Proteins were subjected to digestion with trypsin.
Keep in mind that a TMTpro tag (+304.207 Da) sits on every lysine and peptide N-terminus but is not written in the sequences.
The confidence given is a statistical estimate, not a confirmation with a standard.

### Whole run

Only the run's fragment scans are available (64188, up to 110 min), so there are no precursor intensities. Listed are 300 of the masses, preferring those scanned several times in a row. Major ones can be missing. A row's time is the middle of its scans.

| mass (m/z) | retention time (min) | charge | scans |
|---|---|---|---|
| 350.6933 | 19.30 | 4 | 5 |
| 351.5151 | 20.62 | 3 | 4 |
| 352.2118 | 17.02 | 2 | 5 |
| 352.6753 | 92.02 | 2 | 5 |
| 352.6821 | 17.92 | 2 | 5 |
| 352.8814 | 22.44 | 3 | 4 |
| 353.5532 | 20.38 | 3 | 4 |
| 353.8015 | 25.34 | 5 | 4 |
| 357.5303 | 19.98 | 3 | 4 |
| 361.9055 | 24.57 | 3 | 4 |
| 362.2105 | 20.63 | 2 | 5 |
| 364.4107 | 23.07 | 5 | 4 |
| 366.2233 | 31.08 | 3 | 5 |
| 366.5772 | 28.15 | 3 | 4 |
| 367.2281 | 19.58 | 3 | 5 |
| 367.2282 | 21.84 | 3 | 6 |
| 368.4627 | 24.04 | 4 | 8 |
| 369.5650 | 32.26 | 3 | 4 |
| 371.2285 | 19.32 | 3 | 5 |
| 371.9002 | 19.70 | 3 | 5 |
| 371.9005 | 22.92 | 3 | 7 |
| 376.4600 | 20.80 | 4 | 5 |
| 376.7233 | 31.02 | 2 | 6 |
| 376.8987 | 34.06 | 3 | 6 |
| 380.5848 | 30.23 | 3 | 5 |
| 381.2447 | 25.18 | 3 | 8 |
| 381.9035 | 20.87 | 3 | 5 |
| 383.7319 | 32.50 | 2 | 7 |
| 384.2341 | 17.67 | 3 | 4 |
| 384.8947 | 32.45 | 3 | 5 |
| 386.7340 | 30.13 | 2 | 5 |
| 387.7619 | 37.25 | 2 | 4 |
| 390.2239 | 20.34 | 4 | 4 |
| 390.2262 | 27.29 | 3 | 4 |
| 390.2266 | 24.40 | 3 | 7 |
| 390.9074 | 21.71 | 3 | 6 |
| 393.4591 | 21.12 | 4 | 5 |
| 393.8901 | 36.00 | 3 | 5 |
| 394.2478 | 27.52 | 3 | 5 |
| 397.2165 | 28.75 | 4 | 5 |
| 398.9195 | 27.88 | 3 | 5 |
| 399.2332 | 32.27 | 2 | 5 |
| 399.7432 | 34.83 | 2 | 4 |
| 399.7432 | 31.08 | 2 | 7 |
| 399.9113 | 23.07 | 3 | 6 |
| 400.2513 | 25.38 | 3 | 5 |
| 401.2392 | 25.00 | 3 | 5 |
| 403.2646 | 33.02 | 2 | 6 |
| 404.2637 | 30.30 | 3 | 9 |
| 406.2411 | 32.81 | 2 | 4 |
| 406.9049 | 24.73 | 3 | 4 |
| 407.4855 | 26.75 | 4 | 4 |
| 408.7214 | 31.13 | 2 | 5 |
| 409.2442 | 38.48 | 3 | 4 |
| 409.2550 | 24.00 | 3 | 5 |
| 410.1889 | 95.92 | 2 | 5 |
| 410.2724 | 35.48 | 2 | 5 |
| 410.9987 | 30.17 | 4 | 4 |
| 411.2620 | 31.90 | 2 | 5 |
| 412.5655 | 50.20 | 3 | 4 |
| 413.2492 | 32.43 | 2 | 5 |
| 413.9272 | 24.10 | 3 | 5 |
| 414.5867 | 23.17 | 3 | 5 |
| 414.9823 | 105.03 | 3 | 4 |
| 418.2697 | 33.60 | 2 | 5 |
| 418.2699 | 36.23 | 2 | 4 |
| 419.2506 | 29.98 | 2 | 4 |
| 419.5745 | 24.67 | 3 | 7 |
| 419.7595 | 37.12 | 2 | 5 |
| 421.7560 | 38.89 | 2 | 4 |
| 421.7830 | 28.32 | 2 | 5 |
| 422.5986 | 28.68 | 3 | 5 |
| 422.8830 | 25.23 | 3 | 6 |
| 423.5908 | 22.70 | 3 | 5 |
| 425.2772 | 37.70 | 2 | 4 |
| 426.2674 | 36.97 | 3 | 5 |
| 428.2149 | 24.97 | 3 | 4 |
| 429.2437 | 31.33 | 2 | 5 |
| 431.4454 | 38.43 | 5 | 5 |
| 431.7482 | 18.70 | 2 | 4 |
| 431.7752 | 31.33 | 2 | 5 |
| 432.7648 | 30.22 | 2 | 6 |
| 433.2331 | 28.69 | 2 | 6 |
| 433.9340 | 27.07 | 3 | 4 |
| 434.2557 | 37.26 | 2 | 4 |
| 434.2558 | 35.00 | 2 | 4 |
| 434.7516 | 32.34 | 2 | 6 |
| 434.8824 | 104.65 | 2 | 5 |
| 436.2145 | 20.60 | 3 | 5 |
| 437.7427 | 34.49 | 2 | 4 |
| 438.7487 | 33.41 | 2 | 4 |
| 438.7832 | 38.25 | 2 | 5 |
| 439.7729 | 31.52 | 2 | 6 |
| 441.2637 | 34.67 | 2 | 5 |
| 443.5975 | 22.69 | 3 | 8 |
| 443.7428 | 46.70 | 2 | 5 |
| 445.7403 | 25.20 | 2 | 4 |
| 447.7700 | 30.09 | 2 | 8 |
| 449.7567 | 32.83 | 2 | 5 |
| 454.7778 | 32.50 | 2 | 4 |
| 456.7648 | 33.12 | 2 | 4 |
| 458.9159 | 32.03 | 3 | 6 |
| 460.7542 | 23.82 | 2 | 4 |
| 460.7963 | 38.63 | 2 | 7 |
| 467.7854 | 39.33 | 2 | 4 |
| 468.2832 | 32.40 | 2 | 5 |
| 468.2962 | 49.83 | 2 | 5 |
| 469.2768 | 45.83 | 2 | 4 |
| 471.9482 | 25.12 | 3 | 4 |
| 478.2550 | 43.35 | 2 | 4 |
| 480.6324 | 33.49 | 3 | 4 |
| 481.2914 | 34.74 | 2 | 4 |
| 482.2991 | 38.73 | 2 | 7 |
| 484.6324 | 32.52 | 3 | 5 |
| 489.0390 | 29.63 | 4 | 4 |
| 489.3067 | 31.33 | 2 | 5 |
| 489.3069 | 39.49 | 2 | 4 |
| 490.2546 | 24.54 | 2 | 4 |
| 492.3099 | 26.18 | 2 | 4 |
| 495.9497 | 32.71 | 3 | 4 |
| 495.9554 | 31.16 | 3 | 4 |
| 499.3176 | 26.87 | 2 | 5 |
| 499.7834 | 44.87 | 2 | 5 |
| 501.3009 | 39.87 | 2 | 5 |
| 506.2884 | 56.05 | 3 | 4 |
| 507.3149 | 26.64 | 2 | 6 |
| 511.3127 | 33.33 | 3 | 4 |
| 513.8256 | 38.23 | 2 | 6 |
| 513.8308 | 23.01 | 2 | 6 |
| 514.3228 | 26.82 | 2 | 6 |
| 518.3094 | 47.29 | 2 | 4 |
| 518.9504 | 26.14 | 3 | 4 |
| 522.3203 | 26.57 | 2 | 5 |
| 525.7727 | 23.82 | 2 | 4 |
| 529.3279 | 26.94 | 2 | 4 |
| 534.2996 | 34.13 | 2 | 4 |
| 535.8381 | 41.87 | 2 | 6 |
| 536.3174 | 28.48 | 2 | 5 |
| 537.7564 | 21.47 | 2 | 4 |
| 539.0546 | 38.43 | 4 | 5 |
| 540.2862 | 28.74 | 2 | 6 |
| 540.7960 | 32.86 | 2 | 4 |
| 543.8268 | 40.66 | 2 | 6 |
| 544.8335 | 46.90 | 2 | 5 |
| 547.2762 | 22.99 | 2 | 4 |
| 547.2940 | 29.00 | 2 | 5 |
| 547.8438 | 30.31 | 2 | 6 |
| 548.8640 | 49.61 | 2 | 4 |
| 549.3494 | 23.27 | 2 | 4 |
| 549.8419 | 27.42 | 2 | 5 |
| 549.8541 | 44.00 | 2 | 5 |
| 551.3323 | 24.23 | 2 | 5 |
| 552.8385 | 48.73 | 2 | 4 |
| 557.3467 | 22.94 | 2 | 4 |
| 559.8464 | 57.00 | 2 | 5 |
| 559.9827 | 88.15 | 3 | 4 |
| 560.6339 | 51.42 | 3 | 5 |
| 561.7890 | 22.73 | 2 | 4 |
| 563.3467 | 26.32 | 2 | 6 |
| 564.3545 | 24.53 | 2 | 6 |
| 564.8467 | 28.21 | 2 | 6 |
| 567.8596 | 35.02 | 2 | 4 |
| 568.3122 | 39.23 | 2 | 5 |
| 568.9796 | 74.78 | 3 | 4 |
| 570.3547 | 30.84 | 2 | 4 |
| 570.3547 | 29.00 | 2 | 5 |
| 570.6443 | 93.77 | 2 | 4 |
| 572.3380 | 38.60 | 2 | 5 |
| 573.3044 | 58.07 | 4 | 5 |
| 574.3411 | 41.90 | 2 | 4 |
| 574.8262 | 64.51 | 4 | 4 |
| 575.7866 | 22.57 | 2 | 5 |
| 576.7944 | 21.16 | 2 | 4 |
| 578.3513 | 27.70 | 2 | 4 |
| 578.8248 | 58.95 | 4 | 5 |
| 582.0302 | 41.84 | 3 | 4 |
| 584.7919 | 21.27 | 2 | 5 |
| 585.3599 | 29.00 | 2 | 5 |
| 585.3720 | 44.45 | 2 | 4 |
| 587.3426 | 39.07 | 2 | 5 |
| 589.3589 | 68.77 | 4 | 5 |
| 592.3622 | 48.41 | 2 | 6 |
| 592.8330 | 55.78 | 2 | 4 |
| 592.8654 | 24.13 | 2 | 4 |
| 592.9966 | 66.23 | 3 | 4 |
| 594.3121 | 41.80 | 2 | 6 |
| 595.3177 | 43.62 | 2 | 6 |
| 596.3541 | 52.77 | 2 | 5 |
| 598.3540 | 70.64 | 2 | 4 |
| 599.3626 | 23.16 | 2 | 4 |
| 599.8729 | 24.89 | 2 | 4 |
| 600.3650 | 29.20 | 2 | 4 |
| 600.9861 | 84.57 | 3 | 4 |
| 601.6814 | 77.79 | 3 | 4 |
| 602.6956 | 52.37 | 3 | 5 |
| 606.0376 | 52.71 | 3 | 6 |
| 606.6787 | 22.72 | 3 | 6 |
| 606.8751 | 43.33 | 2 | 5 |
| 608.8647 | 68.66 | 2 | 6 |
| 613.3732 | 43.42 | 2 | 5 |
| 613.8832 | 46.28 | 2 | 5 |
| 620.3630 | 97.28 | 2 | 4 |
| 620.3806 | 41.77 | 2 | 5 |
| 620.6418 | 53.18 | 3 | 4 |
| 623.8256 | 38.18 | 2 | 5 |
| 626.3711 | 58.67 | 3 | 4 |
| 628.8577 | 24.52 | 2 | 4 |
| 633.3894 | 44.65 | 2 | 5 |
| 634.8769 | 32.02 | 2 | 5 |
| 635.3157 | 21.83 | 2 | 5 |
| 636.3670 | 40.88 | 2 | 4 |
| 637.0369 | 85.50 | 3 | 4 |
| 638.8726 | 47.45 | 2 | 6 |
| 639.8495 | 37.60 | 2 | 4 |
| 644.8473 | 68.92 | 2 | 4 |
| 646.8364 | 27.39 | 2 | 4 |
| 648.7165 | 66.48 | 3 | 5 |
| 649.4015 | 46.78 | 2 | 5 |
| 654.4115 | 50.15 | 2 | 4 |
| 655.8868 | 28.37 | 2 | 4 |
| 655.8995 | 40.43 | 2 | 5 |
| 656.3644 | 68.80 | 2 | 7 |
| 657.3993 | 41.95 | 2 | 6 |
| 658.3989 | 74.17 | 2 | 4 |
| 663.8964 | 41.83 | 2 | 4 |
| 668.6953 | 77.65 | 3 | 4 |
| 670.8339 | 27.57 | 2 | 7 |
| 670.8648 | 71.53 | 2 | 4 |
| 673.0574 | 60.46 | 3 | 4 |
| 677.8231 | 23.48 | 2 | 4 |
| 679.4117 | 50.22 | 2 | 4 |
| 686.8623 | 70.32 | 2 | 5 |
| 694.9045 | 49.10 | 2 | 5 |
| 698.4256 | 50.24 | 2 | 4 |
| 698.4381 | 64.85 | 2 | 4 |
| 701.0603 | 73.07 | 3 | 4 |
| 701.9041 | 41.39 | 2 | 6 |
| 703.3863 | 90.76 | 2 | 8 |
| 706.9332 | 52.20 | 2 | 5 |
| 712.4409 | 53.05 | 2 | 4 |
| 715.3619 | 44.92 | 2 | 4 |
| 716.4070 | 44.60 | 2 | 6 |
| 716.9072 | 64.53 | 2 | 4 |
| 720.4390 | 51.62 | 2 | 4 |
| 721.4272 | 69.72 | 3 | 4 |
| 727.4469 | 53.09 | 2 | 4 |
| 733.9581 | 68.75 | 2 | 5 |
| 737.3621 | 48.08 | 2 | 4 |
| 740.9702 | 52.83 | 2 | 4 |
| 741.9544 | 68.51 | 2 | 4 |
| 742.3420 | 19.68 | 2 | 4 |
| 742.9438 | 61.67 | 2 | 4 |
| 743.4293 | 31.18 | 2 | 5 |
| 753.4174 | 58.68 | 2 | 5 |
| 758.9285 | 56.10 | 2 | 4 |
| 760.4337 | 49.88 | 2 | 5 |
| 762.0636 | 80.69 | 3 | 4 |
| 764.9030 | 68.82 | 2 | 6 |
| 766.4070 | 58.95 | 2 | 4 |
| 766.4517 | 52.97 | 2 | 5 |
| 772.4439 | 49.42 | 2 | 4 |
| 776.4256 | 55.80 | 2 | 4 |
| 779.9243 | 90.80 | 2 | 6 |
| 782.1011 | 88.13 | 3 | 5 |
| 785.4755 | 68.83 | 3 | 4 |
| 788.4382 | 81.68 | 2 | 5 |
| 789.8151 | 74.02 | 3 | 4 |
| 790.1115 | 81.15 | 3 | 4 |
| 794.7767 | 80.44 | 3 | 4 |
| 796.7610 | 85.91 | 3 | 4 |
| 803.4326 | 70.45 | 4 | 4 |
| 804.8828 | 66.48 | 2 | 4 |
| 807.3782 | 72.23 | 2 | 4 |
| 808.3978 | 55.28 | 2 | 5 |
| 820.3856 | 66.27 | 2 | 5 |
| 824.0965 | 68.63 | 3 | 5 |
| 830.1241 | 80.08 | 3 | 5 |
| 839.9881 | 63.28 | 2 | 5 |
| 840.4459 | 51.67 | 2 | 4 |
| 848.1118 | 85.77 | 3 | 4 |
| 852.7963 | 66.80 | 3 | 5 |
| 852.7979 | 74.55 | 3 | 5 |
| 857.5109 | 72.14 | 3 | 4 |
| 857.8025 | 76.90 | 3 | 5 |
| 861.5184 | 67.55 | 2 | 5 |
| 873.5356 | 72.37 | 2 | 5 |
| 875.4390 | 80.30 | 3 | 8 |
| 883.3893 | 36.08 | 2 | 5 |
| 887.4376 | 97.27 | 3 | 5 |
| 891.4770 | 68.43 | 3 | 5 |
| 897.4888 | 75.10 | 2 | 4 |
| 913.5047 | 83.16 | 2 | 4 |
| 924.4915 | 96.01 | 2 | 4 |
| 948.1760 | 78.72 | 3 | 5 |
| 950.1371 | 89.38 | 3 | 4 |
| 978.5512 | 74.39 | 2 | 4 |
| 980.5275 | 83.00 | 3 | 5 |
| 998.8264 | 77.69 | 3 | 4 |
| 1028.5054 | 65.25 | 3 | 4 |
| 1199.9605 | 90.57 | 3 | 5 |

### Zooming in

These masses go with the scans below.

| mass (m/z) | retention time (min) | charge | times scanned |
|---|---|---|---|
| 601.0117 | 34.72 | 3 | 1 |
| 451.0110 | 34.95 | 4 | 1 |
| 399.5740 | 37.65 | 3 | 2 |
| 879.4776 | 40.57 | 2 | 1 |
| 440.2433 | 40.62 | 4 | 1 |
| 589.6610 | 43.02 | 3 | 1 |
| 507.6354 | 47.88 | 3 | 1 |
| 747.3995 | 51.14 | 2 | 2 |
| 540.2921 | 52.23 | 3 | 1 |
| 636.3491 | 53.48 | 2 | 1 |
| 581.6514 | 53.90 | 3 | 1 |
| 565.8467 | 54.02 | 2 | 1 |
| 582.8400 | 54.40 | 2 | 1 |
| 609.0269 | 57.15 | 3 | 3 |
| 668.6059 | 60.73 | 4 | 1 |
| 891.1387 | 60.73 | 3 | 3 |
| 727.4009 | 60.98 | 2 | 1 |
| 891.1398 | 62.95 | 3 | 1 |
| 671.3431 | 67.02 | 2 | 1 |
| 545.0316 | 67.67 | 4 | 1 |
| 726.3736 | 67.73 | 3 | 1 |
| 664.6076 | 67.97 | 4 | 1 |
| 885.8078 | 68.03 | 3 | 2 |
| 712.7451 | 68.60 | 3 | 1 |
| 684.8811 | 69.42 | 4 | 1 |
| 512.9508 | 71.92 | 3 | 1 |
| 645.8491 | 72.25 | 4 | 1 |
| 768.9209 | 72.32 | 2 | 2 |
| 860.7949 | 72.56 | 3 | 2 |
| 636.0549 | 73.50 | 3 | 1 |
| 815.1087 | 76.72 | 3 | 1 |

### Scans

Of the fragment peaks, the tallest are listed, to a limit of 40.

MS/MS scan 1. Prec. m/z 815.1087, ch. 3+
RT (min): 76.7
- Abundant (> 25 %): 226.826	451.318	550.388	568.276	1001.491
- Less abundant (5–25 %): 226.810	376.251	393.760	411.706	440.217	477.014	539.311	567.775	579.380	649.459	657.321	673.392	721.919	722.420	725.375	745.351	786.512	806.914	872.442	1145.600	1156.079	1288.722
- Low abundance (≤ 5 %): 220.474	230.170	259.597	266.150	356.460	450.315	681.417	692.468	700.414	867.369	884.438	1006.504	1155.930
Peak identities: 451.318 -> y1 +K, 550.388 -> y2 +V, 649.459 -> y3 +V, 786.512 -> y4 +H, 393.760 -> y4++, 673.392 -> y9++, 721.919 -> y10++ +P, 376.251 -> b1 +A, 539.311 -> b2 +Y, 725.375 -> b4 +GE, 872.442 -> b5 +F, 1001.491 -> b6 +E, 266.150 -> int PPA, 657.321 -> int PPALYD, 722.420 -> y10++ 13C
Likeliest peptide: AYGEFEPPALYDHVVK - confident, 99%

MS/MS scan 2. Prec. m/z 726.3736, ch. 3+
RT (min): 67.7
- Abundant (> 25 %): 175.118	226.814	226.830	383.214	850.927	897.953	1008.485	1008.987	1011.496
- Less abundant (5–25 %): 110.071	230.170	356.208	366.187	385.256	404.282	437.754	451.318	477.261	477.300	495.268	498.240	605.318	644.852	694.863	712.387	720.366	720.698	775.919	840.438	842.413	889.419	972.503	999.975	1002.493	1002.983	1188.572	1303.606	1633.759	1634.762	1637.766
Peak identities: 175.118 -> y1 +R, 383.214 -> y3 +HA, 498.240 -> y4 +D, 889.419 -> y7 +YVE, 1002.493 -> y8 +L, 1188.572 -> y9 +W, 1303.606 -> y10 +D, 850.927 -> y13++ +QIR, 477.261 -> b2 +GD, 605.318 -> b3 +Q, 437.754 -> b5++ +IR, 495.268 -> b6++ +D, 644.852 -> b8++ +WL, 775.919 -> b10++ +YV, 840.438 -> b11++ +E, 897.953 -> b12++ +D, 366.187 -> y3-NH3, 842.413 -> y13-NH3++, 972.503 -> b6-NH3, 720.366 -> parent-H2O+++, 720.698 -> parent-NH3+++, 110.071 -> H immonium
Likeliest peptide: GDQIRDWLYVEDHAR - confident, 99%

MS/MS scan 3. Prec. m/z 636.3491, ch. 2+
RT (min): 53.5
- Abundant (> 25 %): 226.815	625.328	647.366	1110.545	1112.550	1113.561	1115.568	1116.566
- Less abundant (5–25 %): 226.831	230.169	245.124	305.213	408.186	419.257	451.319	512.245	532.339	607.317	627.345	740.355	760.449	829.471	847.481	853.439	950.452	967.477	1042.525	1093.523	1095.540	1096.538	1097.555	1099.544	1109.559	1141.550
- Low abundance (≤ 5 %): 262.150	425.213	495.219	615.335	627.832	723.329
Peak identities: 262.150 -> y2 +SR, 425.213 -> y3 +Y, 512.245 -> y4 +S, 625.328 -> y5 +L, 740.355 -> y6 +D, 853.439 -> y7 +L, 419.257 -> b1 +N, 532.339 -> b2 +L, 647.366 -> b3 +D, 760.449 -> b4 +L, 847.481 -> b5 +S, 245.124 -> y2-NH3, 408.186 -> y3-NH3, 495.219 -> y4-NH3, 607.317 -> y5-H2O, 723.329 -> y6-NH3, 829.471 -> b5-H2O, 627.345 -> parent-H2O++, 627.832 -> parent-NH3++, 305.213 -> whole tag
Likeliest peptide: NLDLSYSR - confident, 99%

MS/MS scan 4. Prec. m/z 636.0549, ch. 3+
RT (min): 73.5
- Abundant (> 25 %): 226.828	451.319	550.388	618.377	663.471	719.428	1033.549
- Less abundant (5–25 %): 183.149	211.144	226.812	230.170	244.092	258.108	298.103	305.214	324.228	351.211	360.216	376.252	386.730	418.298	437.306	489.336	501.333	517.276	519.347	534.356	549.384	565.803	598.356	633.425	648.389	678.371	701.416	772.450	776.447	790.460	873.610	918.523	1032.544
Peak identities: 451.319 -> y1 +K, 550.388 -> y2 +V, 663.471 -> y3 +I, 873.610 -> y5 +PL, 437.306 -> y5++, 376.252 -> b1 +A, 489.336 -> b2 +L, 618.377 -> b3 +E, 719.428 -> b4 +T, 790.460 -> b5 +A, 918.523 -> b6 +Q, 1033.549 -> b7 +D, 701.416 -> b4-H2O, 772.450 -> b5-H2O, 183.149 -> int PL-CO, 211.144 -> int PL, 244.092 -> int QD, 324.228 -> int PLI, 305.214 -> whole tag
Likeliest peptide: ALETAQDPLIVK - confident, 99%

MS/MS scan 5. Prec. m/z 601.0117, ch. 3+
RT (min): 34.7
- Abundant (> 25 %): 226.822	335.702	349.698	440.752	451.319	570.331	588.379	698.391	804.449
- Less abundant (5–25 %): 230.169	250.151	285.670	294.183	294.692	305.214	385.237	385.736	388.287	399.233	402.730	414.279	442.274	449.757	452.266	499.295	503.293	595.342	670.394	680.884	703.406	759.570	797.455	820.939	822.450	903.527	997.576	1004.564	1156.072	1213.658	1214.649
Peak identities: 451.319 -> y1 +K, 588.379 -> y2 +H, 294.692 -> y2++, 703.406 -> y3 +D, 804.449 -> y4 +T, 402.730 -> y4++, 903.527 -> y5 +V, 452.266 -> y5++, 1004.564 -> y6 +T, 442.274 -> b1 +H, 499.295 -> b2 +G, 250.151 -> b2++, 570.331 -> b3 +A, 285.670 -> b3++, 698.391 -> b4 +Q, 349.698 -> b4++, 797.455 -> b5 +V, 399.233 -> b5++, 449.757 -> b6++ +T, 997.576 -> b7 +V, 1213.658 -> b9 +TD, 440.752 -> b6-H2O++, 414.279 -> a1, 670.394 -> a4, 595.342 -> parent-NH3+++, 305.214 -> whole tag
Likeliest peptide: HGAQVTVTDHK - confident, 99%

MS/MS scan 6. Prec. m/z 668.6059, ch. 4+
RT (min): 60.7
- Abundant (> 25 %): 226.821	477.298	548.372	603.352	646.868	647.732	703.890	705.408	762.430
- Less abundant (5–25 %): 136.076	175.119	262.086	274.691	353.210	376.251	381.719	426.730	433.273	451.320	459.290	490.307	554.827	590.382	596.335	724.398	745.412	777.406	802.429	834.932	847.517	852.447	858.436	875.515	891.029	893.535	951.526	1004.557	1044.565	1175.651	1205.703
Peak identities: 175.119 -> y1 +R, 226.821 -> y3+++ +AK, 490.307 -> y6++ +MVA, 554.827 -> y7++ +E, 1205.703 -> y8 +P, 603.352 -> y8++, 646.868 -> y9++ +S, 703.890 -> y10++ +N, 777.406 -> y11++ +M[+15.9949], 376.251 -> b1 +A, 477.298 -> b2 +T, 590.382 -> b3 +I, 705.408 -> b4 +D, 762.430 -> b5 +G, 875.515 -> b6 +L, 1004.557 -> b7 +E, 745.412 -> y11-CH4SO++, 459.290 -> b2-H2O, 847.517 -> a6, 262.086 -> int NM[+15.9949]
Likeliest peptide: ATIDGLENM[+15.9949]NSPEMVAAKR - confident, 99%

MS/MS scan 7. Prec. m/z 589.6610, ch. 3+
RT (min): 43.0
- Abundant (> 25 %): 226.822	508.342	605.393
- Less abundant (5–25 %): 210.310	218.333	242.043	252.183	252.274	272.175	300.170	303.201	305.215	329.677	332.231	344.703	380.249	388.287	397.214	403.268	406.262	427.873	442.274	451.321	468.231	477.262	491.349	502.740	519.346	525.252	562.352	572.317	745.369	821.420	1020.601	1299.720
Peak identities: 451.321 -> y1 +K, 508.342 -> y2 +G, 605.393 -> y3 +P, 303.201 -> y3++, 442.274 -> b1 +H, 329.677 -> b3++ +SE, 821.420 -> b4 +Y, 468.231 -> b5++ +N, 525.252 -> b6++ +N, 305.215 -> whole tag
Likeliest peptide: HSEYNNIPGK - confident, 99%

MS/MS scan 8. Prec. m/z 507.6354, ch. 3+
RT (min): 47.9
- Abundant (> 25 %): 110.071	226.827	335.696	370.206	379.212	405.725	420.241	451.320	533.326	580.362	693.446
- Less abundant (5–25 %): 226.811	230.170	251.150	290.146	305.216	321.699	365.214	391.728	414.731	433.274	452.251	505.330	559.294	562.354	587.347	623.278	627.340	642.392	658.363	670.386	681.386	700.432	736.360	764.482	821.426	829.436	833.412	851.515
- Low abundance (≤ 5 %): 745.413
Peak identities: 451.320 -> y1 +K, 580.362 -> y2 +E, 693.446 -> y3 +I, 764.482 -> y4 +A, 851.515 -> y5 +S, 420.241 -> b1 +D, 533.326 -> b2 +I, 670.386 -> b3 +H, 335.696 -> b3++, 379.212 -> b4++ +S, 414.731 -> b5++ +A, 562.354 -> y2-H2O, 370.206 -> b4-H2O++, 405.725 -> b5-H2O++, 505.330 -> a2, 642.392 -> a3, 251.150 -> int IH, 110.071 -> H immonium, 305.216 -> whole tag
Likeliest peptide: DIHSAIEK - confident, 99%

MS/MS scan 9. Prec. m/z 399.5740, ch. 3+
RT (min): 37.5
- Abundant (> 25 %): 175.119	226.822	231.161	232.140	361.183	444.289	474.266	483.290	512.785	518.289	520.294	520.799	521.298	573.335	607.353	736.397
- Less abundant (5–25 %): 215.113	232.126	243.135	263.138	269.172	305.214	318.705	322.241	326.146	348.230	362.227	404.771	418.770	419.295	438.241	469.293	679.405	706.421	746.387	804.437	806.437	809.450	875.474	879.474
Peak identities: 175.119 -> y1 +R, 232.140 -> y2 +G, 361.183 -> y3 +E, 474.266 -> y4 +I, 573.335 -> y5 +V, 736.397 -> y6 +Y, 231.161 -> b1++ +R, 362.227 -> b3++ +YV, 418.770 -> b4++ +I, 483.290 -> b5++ +E, 215.113 -> y2-NH3, 607.353 -> b2-NH3, 706.421 -> b3-NH3, 243.135 -> int IE, 263.138 -> int YV, 305.214 -> whole tag
Likeliest peptide: RYVIEGR - leaning, 65%; alternatively RYVLEGR - doubtful, 35%

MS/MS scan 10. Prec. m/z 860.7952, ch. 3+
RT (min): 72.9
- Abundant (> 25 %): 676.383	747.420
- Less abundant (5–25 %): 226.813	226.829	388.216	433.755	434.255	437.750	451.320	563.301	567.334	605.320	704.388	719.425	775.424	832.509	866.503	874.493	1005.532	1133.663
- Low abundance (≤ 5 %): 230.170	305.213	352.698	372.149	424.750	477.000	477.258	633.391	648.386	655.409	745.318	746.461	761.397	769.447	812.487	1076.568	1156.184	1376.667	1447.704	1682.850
Peak identities: 451.320 -> y1 +K, 655.409 -> y3 +GF, 769.447 -> y4 +N, 866.503 -> y5 +P, 433.755 -> y5++, 1133.663 -> y8 +PGL, 567.334 -> y8++, 477.258 -> b2 +GD, 605.320 -> b3 +Q, 704.388 -> b4 +V, 775.424 -> b5 +A, 874.493 -> b6 +V, 1005.532 -> b7 +M, 1076.568 -> b8 +A, 1376.667 -> b11 +N[+0.9840]GQ, 1447.704 -> b12 +A, 372.149 -> int AN[+0.9840]GQ, 305.213 -> whole tag, 434.255 -> y5++ 13C
Likeliest peptide: GDQVAVMAN[+0.9840]GQAPGLPNGFK - fairly confident, 85%; alternatively GDQVAVMANGQ[+0.9840]APGLPNGFK - doubtful, 5%

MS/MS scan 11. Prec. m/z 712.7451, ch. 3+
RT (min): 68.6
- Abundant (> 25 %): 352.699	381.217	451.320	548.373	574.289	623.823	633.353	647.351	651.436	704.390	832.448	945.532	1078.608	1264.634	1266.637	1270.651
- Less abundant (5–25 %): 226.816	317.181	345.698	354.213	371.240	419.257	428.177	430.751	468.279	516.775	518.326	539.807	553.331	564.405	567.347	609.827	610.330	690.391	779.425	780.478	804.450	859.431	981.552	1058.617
Peak identities: 451.320 -> y1 +K, 564.405 -> y2 +L, 651.436 -> y3 +S, 780.478 -> y4 +E, 981.552 -> y6 +SN, 1078.608 -> y7 +P, 539.807 -> y7++, 419.257 -> b1 +N, 518.326 -> b2 +V, 633.353 -> b3 +D, 704.390 -> b4 +A, 832.448 -> b5 +Q, 945.532 -> b6 +L, 1058.617 -> b7 +L, 804.450 -> a5, 428.177 -> int PSNE
Likeliest peptide: NVDAQLLPSNESLK - confident, 99%
Likely co-fragmented peptide: YVPDFEPVR [z=2] - 371.240 -> y3, 567.347 -> b2, 647.351 -> y5, 779.425 -> b4, 859.431 -> y7

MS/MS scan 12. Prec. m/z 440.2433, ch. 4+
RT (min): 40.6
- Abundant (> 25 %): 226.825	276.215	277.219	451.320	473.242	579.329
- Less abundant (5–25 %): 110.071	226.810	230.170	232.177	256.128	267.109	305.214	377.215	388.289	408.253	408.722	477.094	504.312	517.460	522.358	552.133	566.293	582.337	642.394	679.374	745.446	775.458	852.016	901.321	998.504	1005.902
Peak identities: 451.320 -> y1 +K, 522.358 -> y2 +A, 566.293 -> b2 +M[+15.9949]N, 679.374 -> b3 +I, 408.722 -> b4++ +H, 473.242 -> b5++ +E, 110.071 -> H immonium, 305.214 -> whole tag
Likeliest peptide: M[+15.9949]NIHEYQAK - tentative, 50%; alternatively M[+15.9949]NLHEYQAK - tentative, 50%

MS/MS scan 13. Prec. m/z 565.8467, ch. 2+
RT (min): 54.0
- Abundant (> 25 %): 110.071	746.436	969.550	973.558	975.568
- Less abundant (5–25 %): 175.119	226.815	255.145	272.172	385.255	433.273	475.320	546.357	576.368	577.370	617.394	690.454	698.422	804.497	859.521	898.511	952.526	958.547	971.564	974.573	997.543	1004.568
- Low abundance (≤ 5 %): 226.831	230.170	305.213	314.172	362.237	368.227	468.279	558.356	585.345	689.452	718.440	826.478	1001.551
Peak identities: 175.119 -> y1 +R, 272.172 -> y2 +P, 385.255 -> y3 +L, 698.422 -> y6 +LAE, 433.273 -> b1 +Q, 546.357 -> b2 +L, 617.394 -> b3 +A, 746.436 -> b4 +E, 859.521 -> b5 +L, 255.145 -> y2-NH3, 368.227 -> y3-NH3, 718.440 -> a4, 314.172 -> int LAE, 305.213 -> whole tag
Likeliest peptide: QLAELPR - confident, 98%

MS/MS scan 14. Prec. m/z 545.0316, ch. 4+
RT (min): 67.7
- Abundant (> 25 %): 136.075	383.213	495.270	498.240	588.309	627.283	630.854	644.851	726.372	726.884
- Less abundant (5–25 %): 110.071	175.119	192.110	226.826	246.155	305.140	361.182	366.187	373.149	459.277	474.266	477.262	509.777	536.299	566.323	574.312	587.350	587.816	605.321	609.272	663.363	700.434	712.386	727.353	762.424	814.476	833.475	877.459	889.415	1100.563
The same neutral mass as scan 2, at another charge and at about the same time. The peaks in common include scan 2's b2, b3, b6++, b8++, y1, y3, y4 and y7.
Peak identities: 175.119 -> y1 +R, 246.155 -> y2 +A, 383.213 -> y3 +H, 192.110 -> y3++, 498.240 -> y4 +D, 627.283 -> y5 +E, 889.415 -> y7 +YV, 477.262 -> b2 +GD, 605.321 -> b3 +Q, 495.270 -> b6++ +IRD, 588.309 -> b7++ +W, 644.851 -> b8++ +L, 366.187 -> y3-NH3, 609.272 -> y5-H2O, 305.140 -> y5-H2O++, 726.372 -> parent+++, 110.071 -> H immonium, 136.075 -> Y immonium
Likeliest peptide: GDQIRDWLYVEDHAR - confident, 99%

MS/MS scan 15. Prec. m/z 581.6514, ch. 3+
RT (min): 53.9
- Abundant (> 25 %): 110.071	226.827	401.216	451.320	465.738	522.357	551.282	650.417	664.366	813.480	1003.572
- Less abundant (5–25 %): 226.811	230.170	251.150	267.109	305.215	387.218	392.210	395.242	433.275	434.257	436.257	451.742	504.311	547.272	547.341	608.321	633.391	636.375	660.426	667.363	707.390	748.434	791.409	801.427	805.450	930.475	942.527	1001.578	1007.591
Peak identities: 451.320 -> y1 +K, 522.357 -> y2 +A, 650.417 -> y3 +Q, 813.480 -> y4 +Y, 942.527 -> y5 +E, 436.257 -> b1 +M, 551.282 -> b2 +N[+0.9840], 664.366 -> b3 +L, 801.427 -> b4 +H, 401.216 -> b4++, 930.475 -> b5 +E, 465.738 -> b5++, 547.272 -> b6++ +Y, 633.391 -> y3-NH3, 392.210 -> b4-H2O++, 636.375 -> a3, 251.150 -> int LH, 267.109 -> int HE, 110.071 -> H immonium, 305.215 -> whole tag
Likeliest peptide: MN[+0.9840]LHEYQAK - leaning, 70%; alternatively MN[+0.9840]IHEYQAK - doubtful, 30%

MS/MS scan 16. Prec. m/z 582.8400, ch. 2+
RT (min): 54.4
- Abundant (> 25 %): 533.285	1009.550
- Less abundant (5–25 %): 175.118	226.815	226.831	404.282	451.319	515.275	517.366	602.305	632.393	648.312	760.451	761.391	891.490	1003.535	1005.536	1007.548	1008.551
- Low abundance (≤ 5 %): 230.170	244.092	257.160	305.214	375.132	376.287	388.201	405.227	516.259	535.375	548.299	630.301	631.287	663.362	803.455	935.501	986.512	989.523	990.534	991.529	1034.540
Peak identities: 175.118 -> y1 +R, 405.227 -> y3 +MV, 533.285 -> y4 +Q, 648.312 -> y5 +N[+0.9840], 761.391 -> y6 +L, 404.282 -> b1 +V, 517.366 -> b2 +L, 632.393 -> b3 +N[+0.9840], 760.451 -> b4 +Q, 891.490 -> b5 +M, 257.160 -> y2-NH3, 388.201 -> y3-NH3, 515.275 -> y4-H2O, 516.259 -> y4-NH3, 631.287 -> y5-NH3, 376.287 -> a1, 244.092 -> int N[+0.9840]Q, 375.132 -> int N[+0.9840]QM, 305.214 -> whole tag
Likeliest peptide: VLN[+0.9840]QMVR - confident, 99%

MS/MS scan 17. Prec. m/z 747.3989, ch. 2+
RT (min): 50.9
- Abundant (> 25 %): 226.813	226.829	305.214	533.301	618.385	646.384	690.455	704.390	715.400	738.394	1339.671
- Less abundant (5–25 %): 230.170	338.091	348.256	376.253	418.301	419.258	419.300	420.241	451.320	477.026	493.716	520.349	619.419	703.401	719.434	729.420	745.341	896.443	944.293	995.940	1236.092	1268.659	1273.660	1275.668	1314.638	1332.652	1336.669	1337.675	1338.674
Peak identities: nothing assigned
Likeliest peptide: unknown

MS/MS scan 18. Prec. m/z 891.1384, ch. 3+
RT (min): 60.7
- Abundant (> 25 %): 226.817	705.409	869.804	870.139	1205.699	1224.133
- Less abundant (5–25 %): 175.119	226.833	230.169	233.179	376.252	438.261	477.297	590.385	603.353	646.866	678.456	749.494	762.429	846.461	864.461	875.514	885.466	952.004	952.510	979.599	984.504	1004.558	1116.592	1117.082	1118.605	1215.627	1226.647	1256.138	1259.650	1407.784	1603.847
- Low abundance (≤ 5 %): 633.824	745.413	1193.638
The same neutral mass as scan 6, at another charge and at about the same time. Recurring here: scan 6's b4, b5, b6, b7, y1, y8, y8++ and y9++.
Peak identities: 175.119 -> y1 +R, 678.456 -> y3 +AK, 749.494 -> y4 +A, 979.599 -> y6 +MV, 1205.699 -> y8 +PE, 603.353 -> y8++, 646.866 -> y9++ +S, 376.252 -> b1 +A, 477.297 -> b2 +T, 590.385 -> b3 +I, 705.409 -> b4 +D, 762.429 -> b5 +G, 875.514 -> b6 +L, 1004.558 -> b7 +E, 1118.605 -> b8 +N, 1603.847 -> y12-CH4SO, 869.804 -> parent-CH4SO+++, 885.466 -> parent-NH3+++, 870.139 -> parent-CH4SO+++ 13C
Likeliest peptide: ATIDGLENM[+15.9949]NSPEMVAAKR - confident, 99%

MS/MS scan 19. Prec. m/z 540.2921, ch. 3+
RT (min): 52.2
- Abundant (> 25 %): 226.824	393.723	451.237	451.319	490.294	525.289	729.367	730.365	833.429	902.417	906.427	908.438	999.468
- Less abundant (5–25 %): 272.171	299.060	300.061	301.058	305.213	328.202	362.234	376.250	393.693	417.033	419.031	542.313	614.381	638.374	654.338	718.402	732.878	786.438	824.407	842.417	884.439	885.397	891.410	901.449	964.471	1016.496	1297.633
Peak identities: 272.171 -> y2 +PR, 542.313 -> y4 +NR, 328.202 -> y5++ +L, 786.438 -> y6 +M, 393.723 -> y6++, 451.237 -> y7++ +D, 1016.496 -> y8 +D, 362.234 -> b1 +G, 490.294 -> b2 +Q, 718.402 -> b4 +ID, 833.429 -> b5 +D, 964.471 -> b6 +M, 525.289 -> y4-NH3, 638.374 -> y5-NH3, 884.439 -> y7-NH3, 999.468 -> y8-NH3, 305.213 -> whole tag
Likeliest peptide: GQIDDMLNRPR - confident, 99%

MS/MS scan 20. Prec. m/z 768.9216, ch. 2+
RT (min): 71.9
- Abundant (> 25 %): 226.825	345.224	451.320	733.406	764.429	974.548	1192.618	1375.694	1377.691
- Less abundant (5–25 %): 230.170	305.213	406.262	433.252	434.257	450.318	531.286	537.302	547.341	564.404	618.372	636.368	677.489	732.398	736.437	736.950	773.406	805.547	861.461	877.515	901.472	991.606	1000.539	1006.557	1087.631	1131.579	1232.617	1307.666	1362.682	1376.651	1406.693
Peak identities: 345.224 -> y3 +LGR, 531.286 -> y5 +AD, 901.472 -> y8 +QLE, 1000.539 -> y9 +V, 1131.579 -> y10 +M, 406.262 -> b1 +T, 537.302 -> b2 +M, 636.368 -> b3 +V, 764.429 -> b4 +Q, 877.515 -> b5 +L, 1006.557 -> b6 +E, 1192.618 -> b8 +AD, 736.437 -> a4, 305.213 -> whole tag
Likeliest peptide: TMVQLEADLGR - confident, 99%
Likely co-fragmented peptide: EIADQLLK [z=2] - 451.320 -> y1, 547.341 -> b2, 564.404 -> y2, 677.489 -> y3, 733.406 -> b4, 805.547 -> y4, 861.461 -> b5, 974.548 -> b6, 991.606 -> y6, 1087.631 -> b7

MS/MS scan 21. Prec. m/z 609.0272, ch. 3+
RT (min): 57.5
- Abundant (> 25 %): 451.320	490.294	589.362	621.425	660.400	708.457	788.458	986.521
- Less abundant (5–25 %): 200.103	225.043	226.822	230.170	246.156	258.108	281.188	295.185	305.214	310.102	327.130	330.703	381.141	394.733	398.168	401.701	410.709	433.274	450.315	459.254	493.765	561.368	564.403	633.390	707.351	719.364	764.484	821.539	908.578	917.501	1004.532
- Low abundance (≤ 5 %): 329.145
Peak identities: 451.320 -> y1 +K, 564.403 -> y2 +I, 621.425 -> y3 +G, 708.457 -> y4 +S, 821.539 -> y5 +I, 908.578 -> y6 +S, 433.274 -> b1 +Q, 490.294 -> b2 +G, 589.362 -> b3 +V, 660.400 -> b4 +A, 788.458 -> b5 +Q, 917.501 -> b6 +E, 1004.532 -> b7 +S, 986.521 -> b7-H2O, 561.368 -> a3, 200.103 -> int AQ, 258.108 -> int QE, 329.145 -> int AQE, 305.214 -> whole tag
Likeliest peptide: QGVAQESISGIK - confident, 99%

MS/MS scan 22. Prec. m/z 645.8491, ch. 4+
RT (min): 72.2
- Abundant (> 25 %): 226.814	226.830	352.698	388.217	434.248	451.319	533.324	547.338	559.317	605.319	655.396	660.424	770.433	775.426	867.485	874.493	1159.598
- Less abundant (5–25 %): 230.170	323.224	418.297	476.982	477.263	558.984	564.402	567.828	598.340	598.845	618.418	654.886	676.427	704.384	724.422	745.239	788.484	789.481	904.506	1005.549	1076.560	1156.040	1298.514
Same neutral mass as scan 10, in a different charge state. A modification may sit on another residue here, which would move the fragments between the two sites. The peaks in common include scan 10's b2, b3, b4, b5, b6, b7, b8 and y1.
Peak identities: 451.319 -> y1 +K, 770.433 -> y4 +N[+0.9840]GF, 867.485 -> y5 +P, 434.248 -> y5++, 567.828 -> y8++ +PGL, 477.263 -> b2 +GD, 605.319 -> b3 +Q, 704.384 -> b4 +V, 775.426 -> b5 +A, 874.493 -> b6 +V, 1005.549 -> b7 +M, 1076.560 -> b8 +A, 559.317 -> y8-NH3++
Likeliest peptide: GDQVAVMANGQAPGLPN[+0.9840]GFK - fairly confident, 95%

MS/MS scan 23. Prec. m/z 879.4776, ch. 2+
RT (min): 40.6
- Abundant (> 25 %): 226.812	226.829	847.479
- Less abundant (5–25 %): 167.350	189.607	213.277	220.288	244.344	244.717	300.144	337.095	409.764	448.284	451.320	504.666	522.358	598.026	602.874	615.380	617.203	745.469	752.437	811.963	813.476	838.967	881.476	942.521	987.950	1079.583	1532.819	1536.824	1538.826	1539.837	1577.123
Peak identities: 451.320 -> y1 +K, 522.358 -> y2 +A, 813.476 -> y4 +YQ, 942.521 -> y5 +E, 1079.583 -> y6 +H, 615.380 -> b3-CH4SO, 752.437 -> b4-CH4SO, 881.476 -> b5-CH4SO, 847.479 -> parent-CH4SO++
Likeliest peptide: M[+15.9949]NIHEYQAK - tentative, 45%; alternatively M[+15.9949]NLHEYQAK - tentative, 45%

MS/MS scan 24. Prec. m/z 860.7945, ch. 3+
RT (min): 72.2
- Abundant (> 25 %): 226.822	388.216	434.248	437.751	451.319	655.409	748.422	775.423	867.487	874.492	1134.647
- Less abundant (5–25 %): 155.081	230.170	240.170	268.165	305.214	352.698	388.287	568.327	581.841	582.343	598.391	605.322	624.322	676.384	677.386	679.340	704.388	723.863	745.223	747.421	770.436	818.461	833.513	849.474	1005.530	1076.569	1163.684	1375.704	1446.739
The same precursor as scan 10. A modification may sit on another residue here, which would move the fragments between the two sites. The peaks in common include scan 10's b3, b4, b5, b6, b7, b8, y1 and y3.
Peak identities: 451.319 -> y1 +K, 598.391 -> y2 +F, 655.409 -> y3 +G, 770.436 -> y4 +N[+0.9840], 867.487 -> y5 +P, 434.248 -> y5++, 1134.647 -> y8 +PGL, 605.322 -> b3 +GDQ, 704.388 -> b4 +V, 775.423 -> b5 +A, 874.492 -> b6 +V, 1005.530 -> b7 +M, 1076.569 -> b8 +A, 1375.704 -> b11 +NGQ, 1446.739 -> b12 +A, 155.081 -> int PG, 268.165 -> int PGL, 305.214 -> whole tag
Likeliest peptide: GDQVAVMANGQAPGLPN[+0.9840]GFK - confident, 99%

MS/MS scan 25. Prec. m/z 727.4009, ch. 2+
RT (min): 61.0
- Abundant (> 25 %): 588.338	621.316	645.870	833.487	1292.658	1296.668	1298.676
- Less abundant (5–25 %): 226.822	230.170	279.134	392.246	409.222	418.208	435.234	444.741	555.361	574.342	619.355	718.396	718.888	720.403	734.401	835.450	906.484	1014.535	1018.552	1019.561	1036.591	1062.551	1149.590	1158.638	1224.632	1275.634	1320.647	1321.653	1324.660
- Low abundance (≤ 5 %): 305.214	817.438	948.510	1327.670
Peak identities: 279.134 -> y2 +PY, 435.234 -> y3 +R, 619.355 -> y5 +AL, 720.403 -> y6 +T, 833.487 -> y7 +I, 948.510 -> y8 +D, 1062.551 -> y9 +N, 392.246 -> b1 +S, 621.316 -> b3 +ND, 734.401 -> b4 +I, 835.450 -> b5 +T, 906.484 -> b6 +A, 1019.561 -> b7 +L, 588.338 -> b8++ +R, 418.208 -> y3-NH3, 817.438 -> b5-H2O, 1158.638 -> b8-NH3, 718.396 -> parent-H2O++, 718.888 -> parent-NH3++, 305.214 -> whole tag
Likeliest peptide: SNDITALRPY - confident, 99%

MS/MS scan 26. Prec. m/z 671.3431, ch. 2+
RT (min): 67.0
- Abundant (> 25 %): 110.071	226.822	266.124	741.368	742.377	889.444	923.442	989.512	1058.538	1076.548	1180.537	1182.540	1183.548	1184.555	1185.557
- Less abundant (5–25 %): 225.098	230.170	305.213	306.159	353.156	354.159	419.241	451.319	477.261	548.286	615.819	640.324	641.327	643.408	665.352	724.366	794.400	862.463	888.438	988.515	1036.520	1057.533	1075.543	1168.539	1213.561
Peak identities: 306.159 -> y2 +MR, 419.241 -> y3 +I, 548.286 -> y4 +E, 665.352 -> b3 +SSW, 794.400 -> b4 +E, 923.442 -> b5 +E, 1036.520 -> b6 +I, 305.213 -> whole tag
Likeliest peptide: SSWEEIMR - tentative, 60%

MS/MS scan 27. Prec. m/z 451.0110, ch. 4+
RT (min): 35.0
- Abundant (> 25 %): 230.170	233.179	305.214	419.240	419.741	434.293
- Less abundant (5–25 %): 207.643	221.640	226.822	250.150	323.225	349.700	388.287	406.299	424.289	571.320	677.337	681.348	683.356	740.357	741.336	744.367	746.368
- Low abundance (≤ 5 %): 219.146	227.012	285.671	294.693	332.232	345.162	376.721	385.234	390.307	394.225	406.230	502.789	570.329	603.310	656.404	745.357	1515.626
Same neutral mass as scan 5, in a different charge state and at about the same time. The peaks in common include that scan's b2++, b3, b3++, b4++ and y2++.
Peak identities: 294.693 -> y2++ +HK, 502.789 -> y6++, 221.640 -> b1++ +H, 250.150 -> b2++ +G, 570.329 -> b3 +A, 285.671 -> b3++, 349.700 -> b4++ +Q, 434.293 -> y1-NH3, 394.225 -> y4-NH3++, 305.214 -> whole tag
Likeliest peptide: HGAQVTVTDHK - confident, 98%

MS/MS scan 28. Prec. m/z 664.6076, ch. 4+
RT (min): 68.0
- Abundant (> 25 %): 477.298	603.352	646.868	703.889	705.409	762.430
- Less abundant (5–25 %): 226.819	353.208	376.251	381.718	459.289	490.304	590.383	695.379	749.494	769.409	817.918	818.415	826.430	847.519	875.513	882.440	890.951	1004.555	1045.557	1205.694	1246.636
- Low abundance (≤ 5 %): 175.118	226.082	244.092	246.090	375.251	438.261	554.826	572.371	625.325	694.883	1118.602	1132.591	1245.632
Compared with scan 18, the neutral mass is about 15.99 Da lighter. Recurring here: scan 18's b6, b7, b8, y1, y4, y8, y8++ and y9++.
Peak identities: 175.118 -> y1 +R, 749.494 -> y4 +AAK, 375.251 -> y4++, 490.304 -> y6++ +MV, 554.826 -> y7++ +E, 1205.694 -> y8 +P, 603.352 -> y8++, 646.868 -> y9++ +S, 703.889 -> y10++ +N, 769.409 -> y11++ +M, 826.430 -> y12++ +N, 890.951 -> y13++ +E, 376.251 -> b1 +A, 477.298 -> b2 +T, 590.383 -> b3 +I, 705.409 -> b4 +D, 762.430 -> b5 +G, 875.513 -> b6 +L, 1004.555 -> b7 +E, 1118.602 -> b8 +N, 694.883 -> y10-H2O++, 695.379 -> y10-NH3++, 817.918 -> y12-NH3++, 882.440 -> y13-NH3++, 459.289 -> b2-H2O, 572.371 -> b3-H2O, 847.519 -> a6, 226.082 -> int EN-H2O, 244.092 -> int EN, 246.090 -> int NM, 818.415 -> y12-NH3++ 13C
Likeliest peptide: ATIDGLENMNSPEMVAAKR - confident, 99%

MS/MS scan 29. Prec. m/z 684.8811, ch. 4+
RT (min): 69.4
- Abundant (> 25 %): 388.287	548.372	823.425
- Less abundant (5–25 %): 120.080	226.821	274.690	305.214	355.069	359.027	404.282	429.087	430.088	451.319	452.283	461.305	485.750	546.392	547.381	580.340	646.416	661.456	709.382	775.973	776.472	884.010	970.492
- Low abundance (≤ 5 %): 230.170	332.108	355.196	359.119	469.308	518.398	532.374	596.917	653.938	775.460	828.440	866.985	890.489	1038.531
Peak identities: 451.319 -> y1 +K, 548.372 -> y2 +P, 274.690 -> y2++, 661.456 -> y3 +I, 547.381 -> y4++ +K, 596.917 -> y5++ +V, 653.938 -> y6++ +N, 775.973 -> y8++ +DE, 884.010 -> y10++ +SE, 452.283 -> b1 +F, 580.340 -> b2 +Q, 709.382 -> b3 +E, 823.425 -> b4 +N, 970.492 -> b5 +F, 1038.531 -> b12++, 332.108 -> int SED, 359.119 -> int DEN, 518.398 -> int KI-CO, 532.374 -> int VK, 546.392 -> int KI, 646.416 -> int NVK, 775.460 -> int ENVK, 120.080 -> F immonium, 305.214 -> whole tag, 776.472 -> y8++ 13C
Likeliest peptide: FQENFSEDENVKIPK - confident, 99%

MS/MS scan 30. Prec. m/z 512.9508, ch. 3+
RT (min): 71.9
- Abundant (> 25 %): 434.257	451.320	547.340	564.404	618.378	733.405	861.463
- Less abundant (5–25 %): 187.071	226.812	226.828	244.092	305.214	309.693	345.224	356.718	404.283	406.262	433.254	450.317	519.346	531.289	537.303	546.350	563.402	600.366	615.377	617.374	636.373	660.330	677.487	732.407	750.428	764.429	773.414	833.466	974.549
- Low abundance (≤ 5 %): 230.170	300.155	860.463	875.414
Same neutral mass as scan 20, in a different charge state and at about the same time. Shared peaks include scan 20's b1, b2, b3, b4, y3 and y5.
Peak identities: 345.224 -> y3 +LGR, 531.289 -> y5 +AD, 660.330 -> y6 +E, 773.414 -> y7 +L, 406.262 -> b1 +T, 537.303 -> b2 +M, 636.373 -> b3 +V, 764.429 -> b4 +Q, 305.214 -> whole tag
Likeliest peptide: TMVQLEADLGR - fairly confident, 90%

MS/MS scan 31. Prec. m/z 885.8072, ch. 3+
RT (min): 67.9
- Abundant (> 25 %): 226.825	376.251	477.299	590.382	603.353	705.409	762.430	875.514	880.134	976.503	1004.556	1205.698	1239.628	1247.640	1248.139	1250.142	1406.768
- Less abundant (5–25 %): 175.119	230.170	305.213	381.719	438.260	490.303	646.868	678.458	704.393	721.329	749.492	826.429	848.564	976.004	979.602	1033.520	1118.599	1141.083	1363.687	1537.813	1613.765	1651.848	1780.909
The same neutral mass as scan 28, at another charge and at about the same time. Recurring here: that scan's b8, y1, y4, y6++, y8, y8++, y9++ and y12++.
Peak identities: 175.119 -> y1 +R, 678.458 -> y3 +AK, 749.492 -> y4 +A, 848.564 -> y5 +V, 979.602 -> y6 +M, 490.303 -> y6++, 1205.698 -> y8 +PE, 603.353 -> y8++, 646.868 -> y9++ +S, 1406.768 -> y10 +N, 1537.813 -> y11 +M, 1651.848 -> y12 +N, 826.429 -> y12++, 1780.909 -> y13 +E, 976.004 -> y15++ +GL, 1033.520 -> y16++ +D, 376.251 -> b1 +A, 477.299 -> b2 +T, 590.382 -> b3 +I, 705.409 -> b4 +D, 762.430 -> b5 +G, 875.514 -> b6 +L, 1004.556 -> b7 +E, 1118.599 -> b8 +N, 1363.687 -> b10 +MN, 880.134 -> parent-NH3+++, 305.213 -> whole tag, 976.503 -> y15++ 13C
Likeliest peptide: ATIDGLENMNSPEMVAAKR - confident, 99%

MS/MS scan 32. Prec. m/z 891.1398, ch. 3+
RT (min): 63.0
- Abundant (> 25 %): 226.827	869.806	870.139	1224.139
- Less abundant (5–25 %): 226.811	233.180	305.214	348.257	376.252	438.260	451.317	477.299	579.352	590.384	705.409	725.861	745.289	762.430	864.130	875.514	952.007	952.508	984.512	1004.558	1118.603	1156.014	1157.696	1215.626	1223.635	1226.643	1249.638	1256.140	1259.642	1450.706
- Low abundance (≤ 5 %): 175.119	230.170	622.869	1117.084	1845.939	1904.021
Same neutral mass as scan 6, in a different charge state, but 2 min later. A modification may sit on another residue here, which would move the fragments between the two sites. Recurring here: scan 6's b1, b2, b3, b4, b5, b6, b7 and y1.
Peak identities: 175.119 -> y1 +R, 376.252 -> b1 +A, 477.299 -> b2 +T, 590.384 -> b3 +I, 705.409 -> b4 +D, 762.430 -> b5 +G, 875.514 -> b6 +L, 1004.558 -> b7 +E, 1118.603 -> b8 +N, 1249.638 -> b9 +M, 1450.706 -> b11 +NS, 1157.696 -> y8-CH4SO, 348.257 -> a1, 869.806 -> parent-CH4SO+++, 305.214 -> whole tag
Likeliest peptide: ATIDGLENMNSPEM[+15.9949]VAAKR - confident, 98%

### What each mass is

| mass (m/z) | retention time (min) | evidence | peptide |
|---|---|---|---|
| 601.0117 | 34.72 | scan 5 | HGAQVTVTDHK |
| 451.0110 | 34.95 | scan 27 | HGAQVTVTDHK |
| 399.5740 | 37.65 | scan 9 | RYVIEGR (I or L uncertain) |
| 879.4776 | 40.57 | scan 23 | M[+15.9949]NIHEYQAK (I or L uncertain) |
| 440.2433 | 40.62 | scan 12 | M[+15.9949]NIHEYQAK (I or L uncertain) |
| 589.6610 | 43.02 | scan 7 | HSEYNNIPGK |
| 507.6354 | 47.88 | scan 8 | DIHSAIEK |
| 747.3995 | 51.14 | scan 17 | unknown |
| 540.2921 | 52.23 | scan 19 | GQIDDMLNRPR |
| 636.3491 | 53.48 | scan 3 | NLDLSYSR |
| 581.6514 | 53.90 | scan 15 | MN[+0.9840]LHEYQAK (I or L uncertain) |
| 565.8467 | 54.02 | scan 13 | QLAELPR |
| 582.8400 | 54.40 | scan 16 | VLN[+0.9840]QMVR |
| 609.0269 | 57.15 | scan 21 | QGVAQESISGIK |
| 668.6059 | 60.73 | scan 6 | ATIDGLENM[+15.9949]NSPEMVAAKR |
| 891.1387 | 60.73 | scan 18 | ATIDGLENM[+15.9949]NSPEMVAAKR |
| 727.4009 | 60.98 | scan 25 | SNDITALRPY |
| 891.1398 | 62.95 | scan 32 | ATIDGLENMNSPEM[+15.9949]VAAKR |
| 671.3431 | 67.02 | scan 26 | SSWEEIMR (uncertain) |
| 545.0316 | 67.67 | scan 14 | GDQIRDWLYVEDHAR |
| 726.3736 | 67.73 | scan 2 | GDQIRDWLYVEDHAR |
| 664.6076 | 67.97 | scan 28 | ATIDGLENMNSPEMVAAKR |
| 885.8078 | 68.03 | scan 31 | ATIDGLENMNSPEMVAAKR |
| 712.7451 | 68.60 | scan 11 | NVDAQLLPSNESLK |
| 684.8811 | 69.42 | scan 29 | FQENFSEDENVKIPK |
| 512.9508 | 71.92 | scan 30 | TMVQLEADLGR |
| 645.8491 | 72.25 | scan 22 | GDQVAVMANGQAPGLPN[+0.9840]GFK |
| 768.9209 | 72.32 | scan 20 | TMVQLEADLGR |
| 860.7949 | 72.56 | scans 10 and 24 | GDQVAVMANGQAPGLPN[+0.9840]GFK |
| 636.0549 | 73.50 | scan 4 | ALETAQDPLIVK |
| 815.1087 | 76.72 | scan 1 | AYGEFEPPALYDHVVK |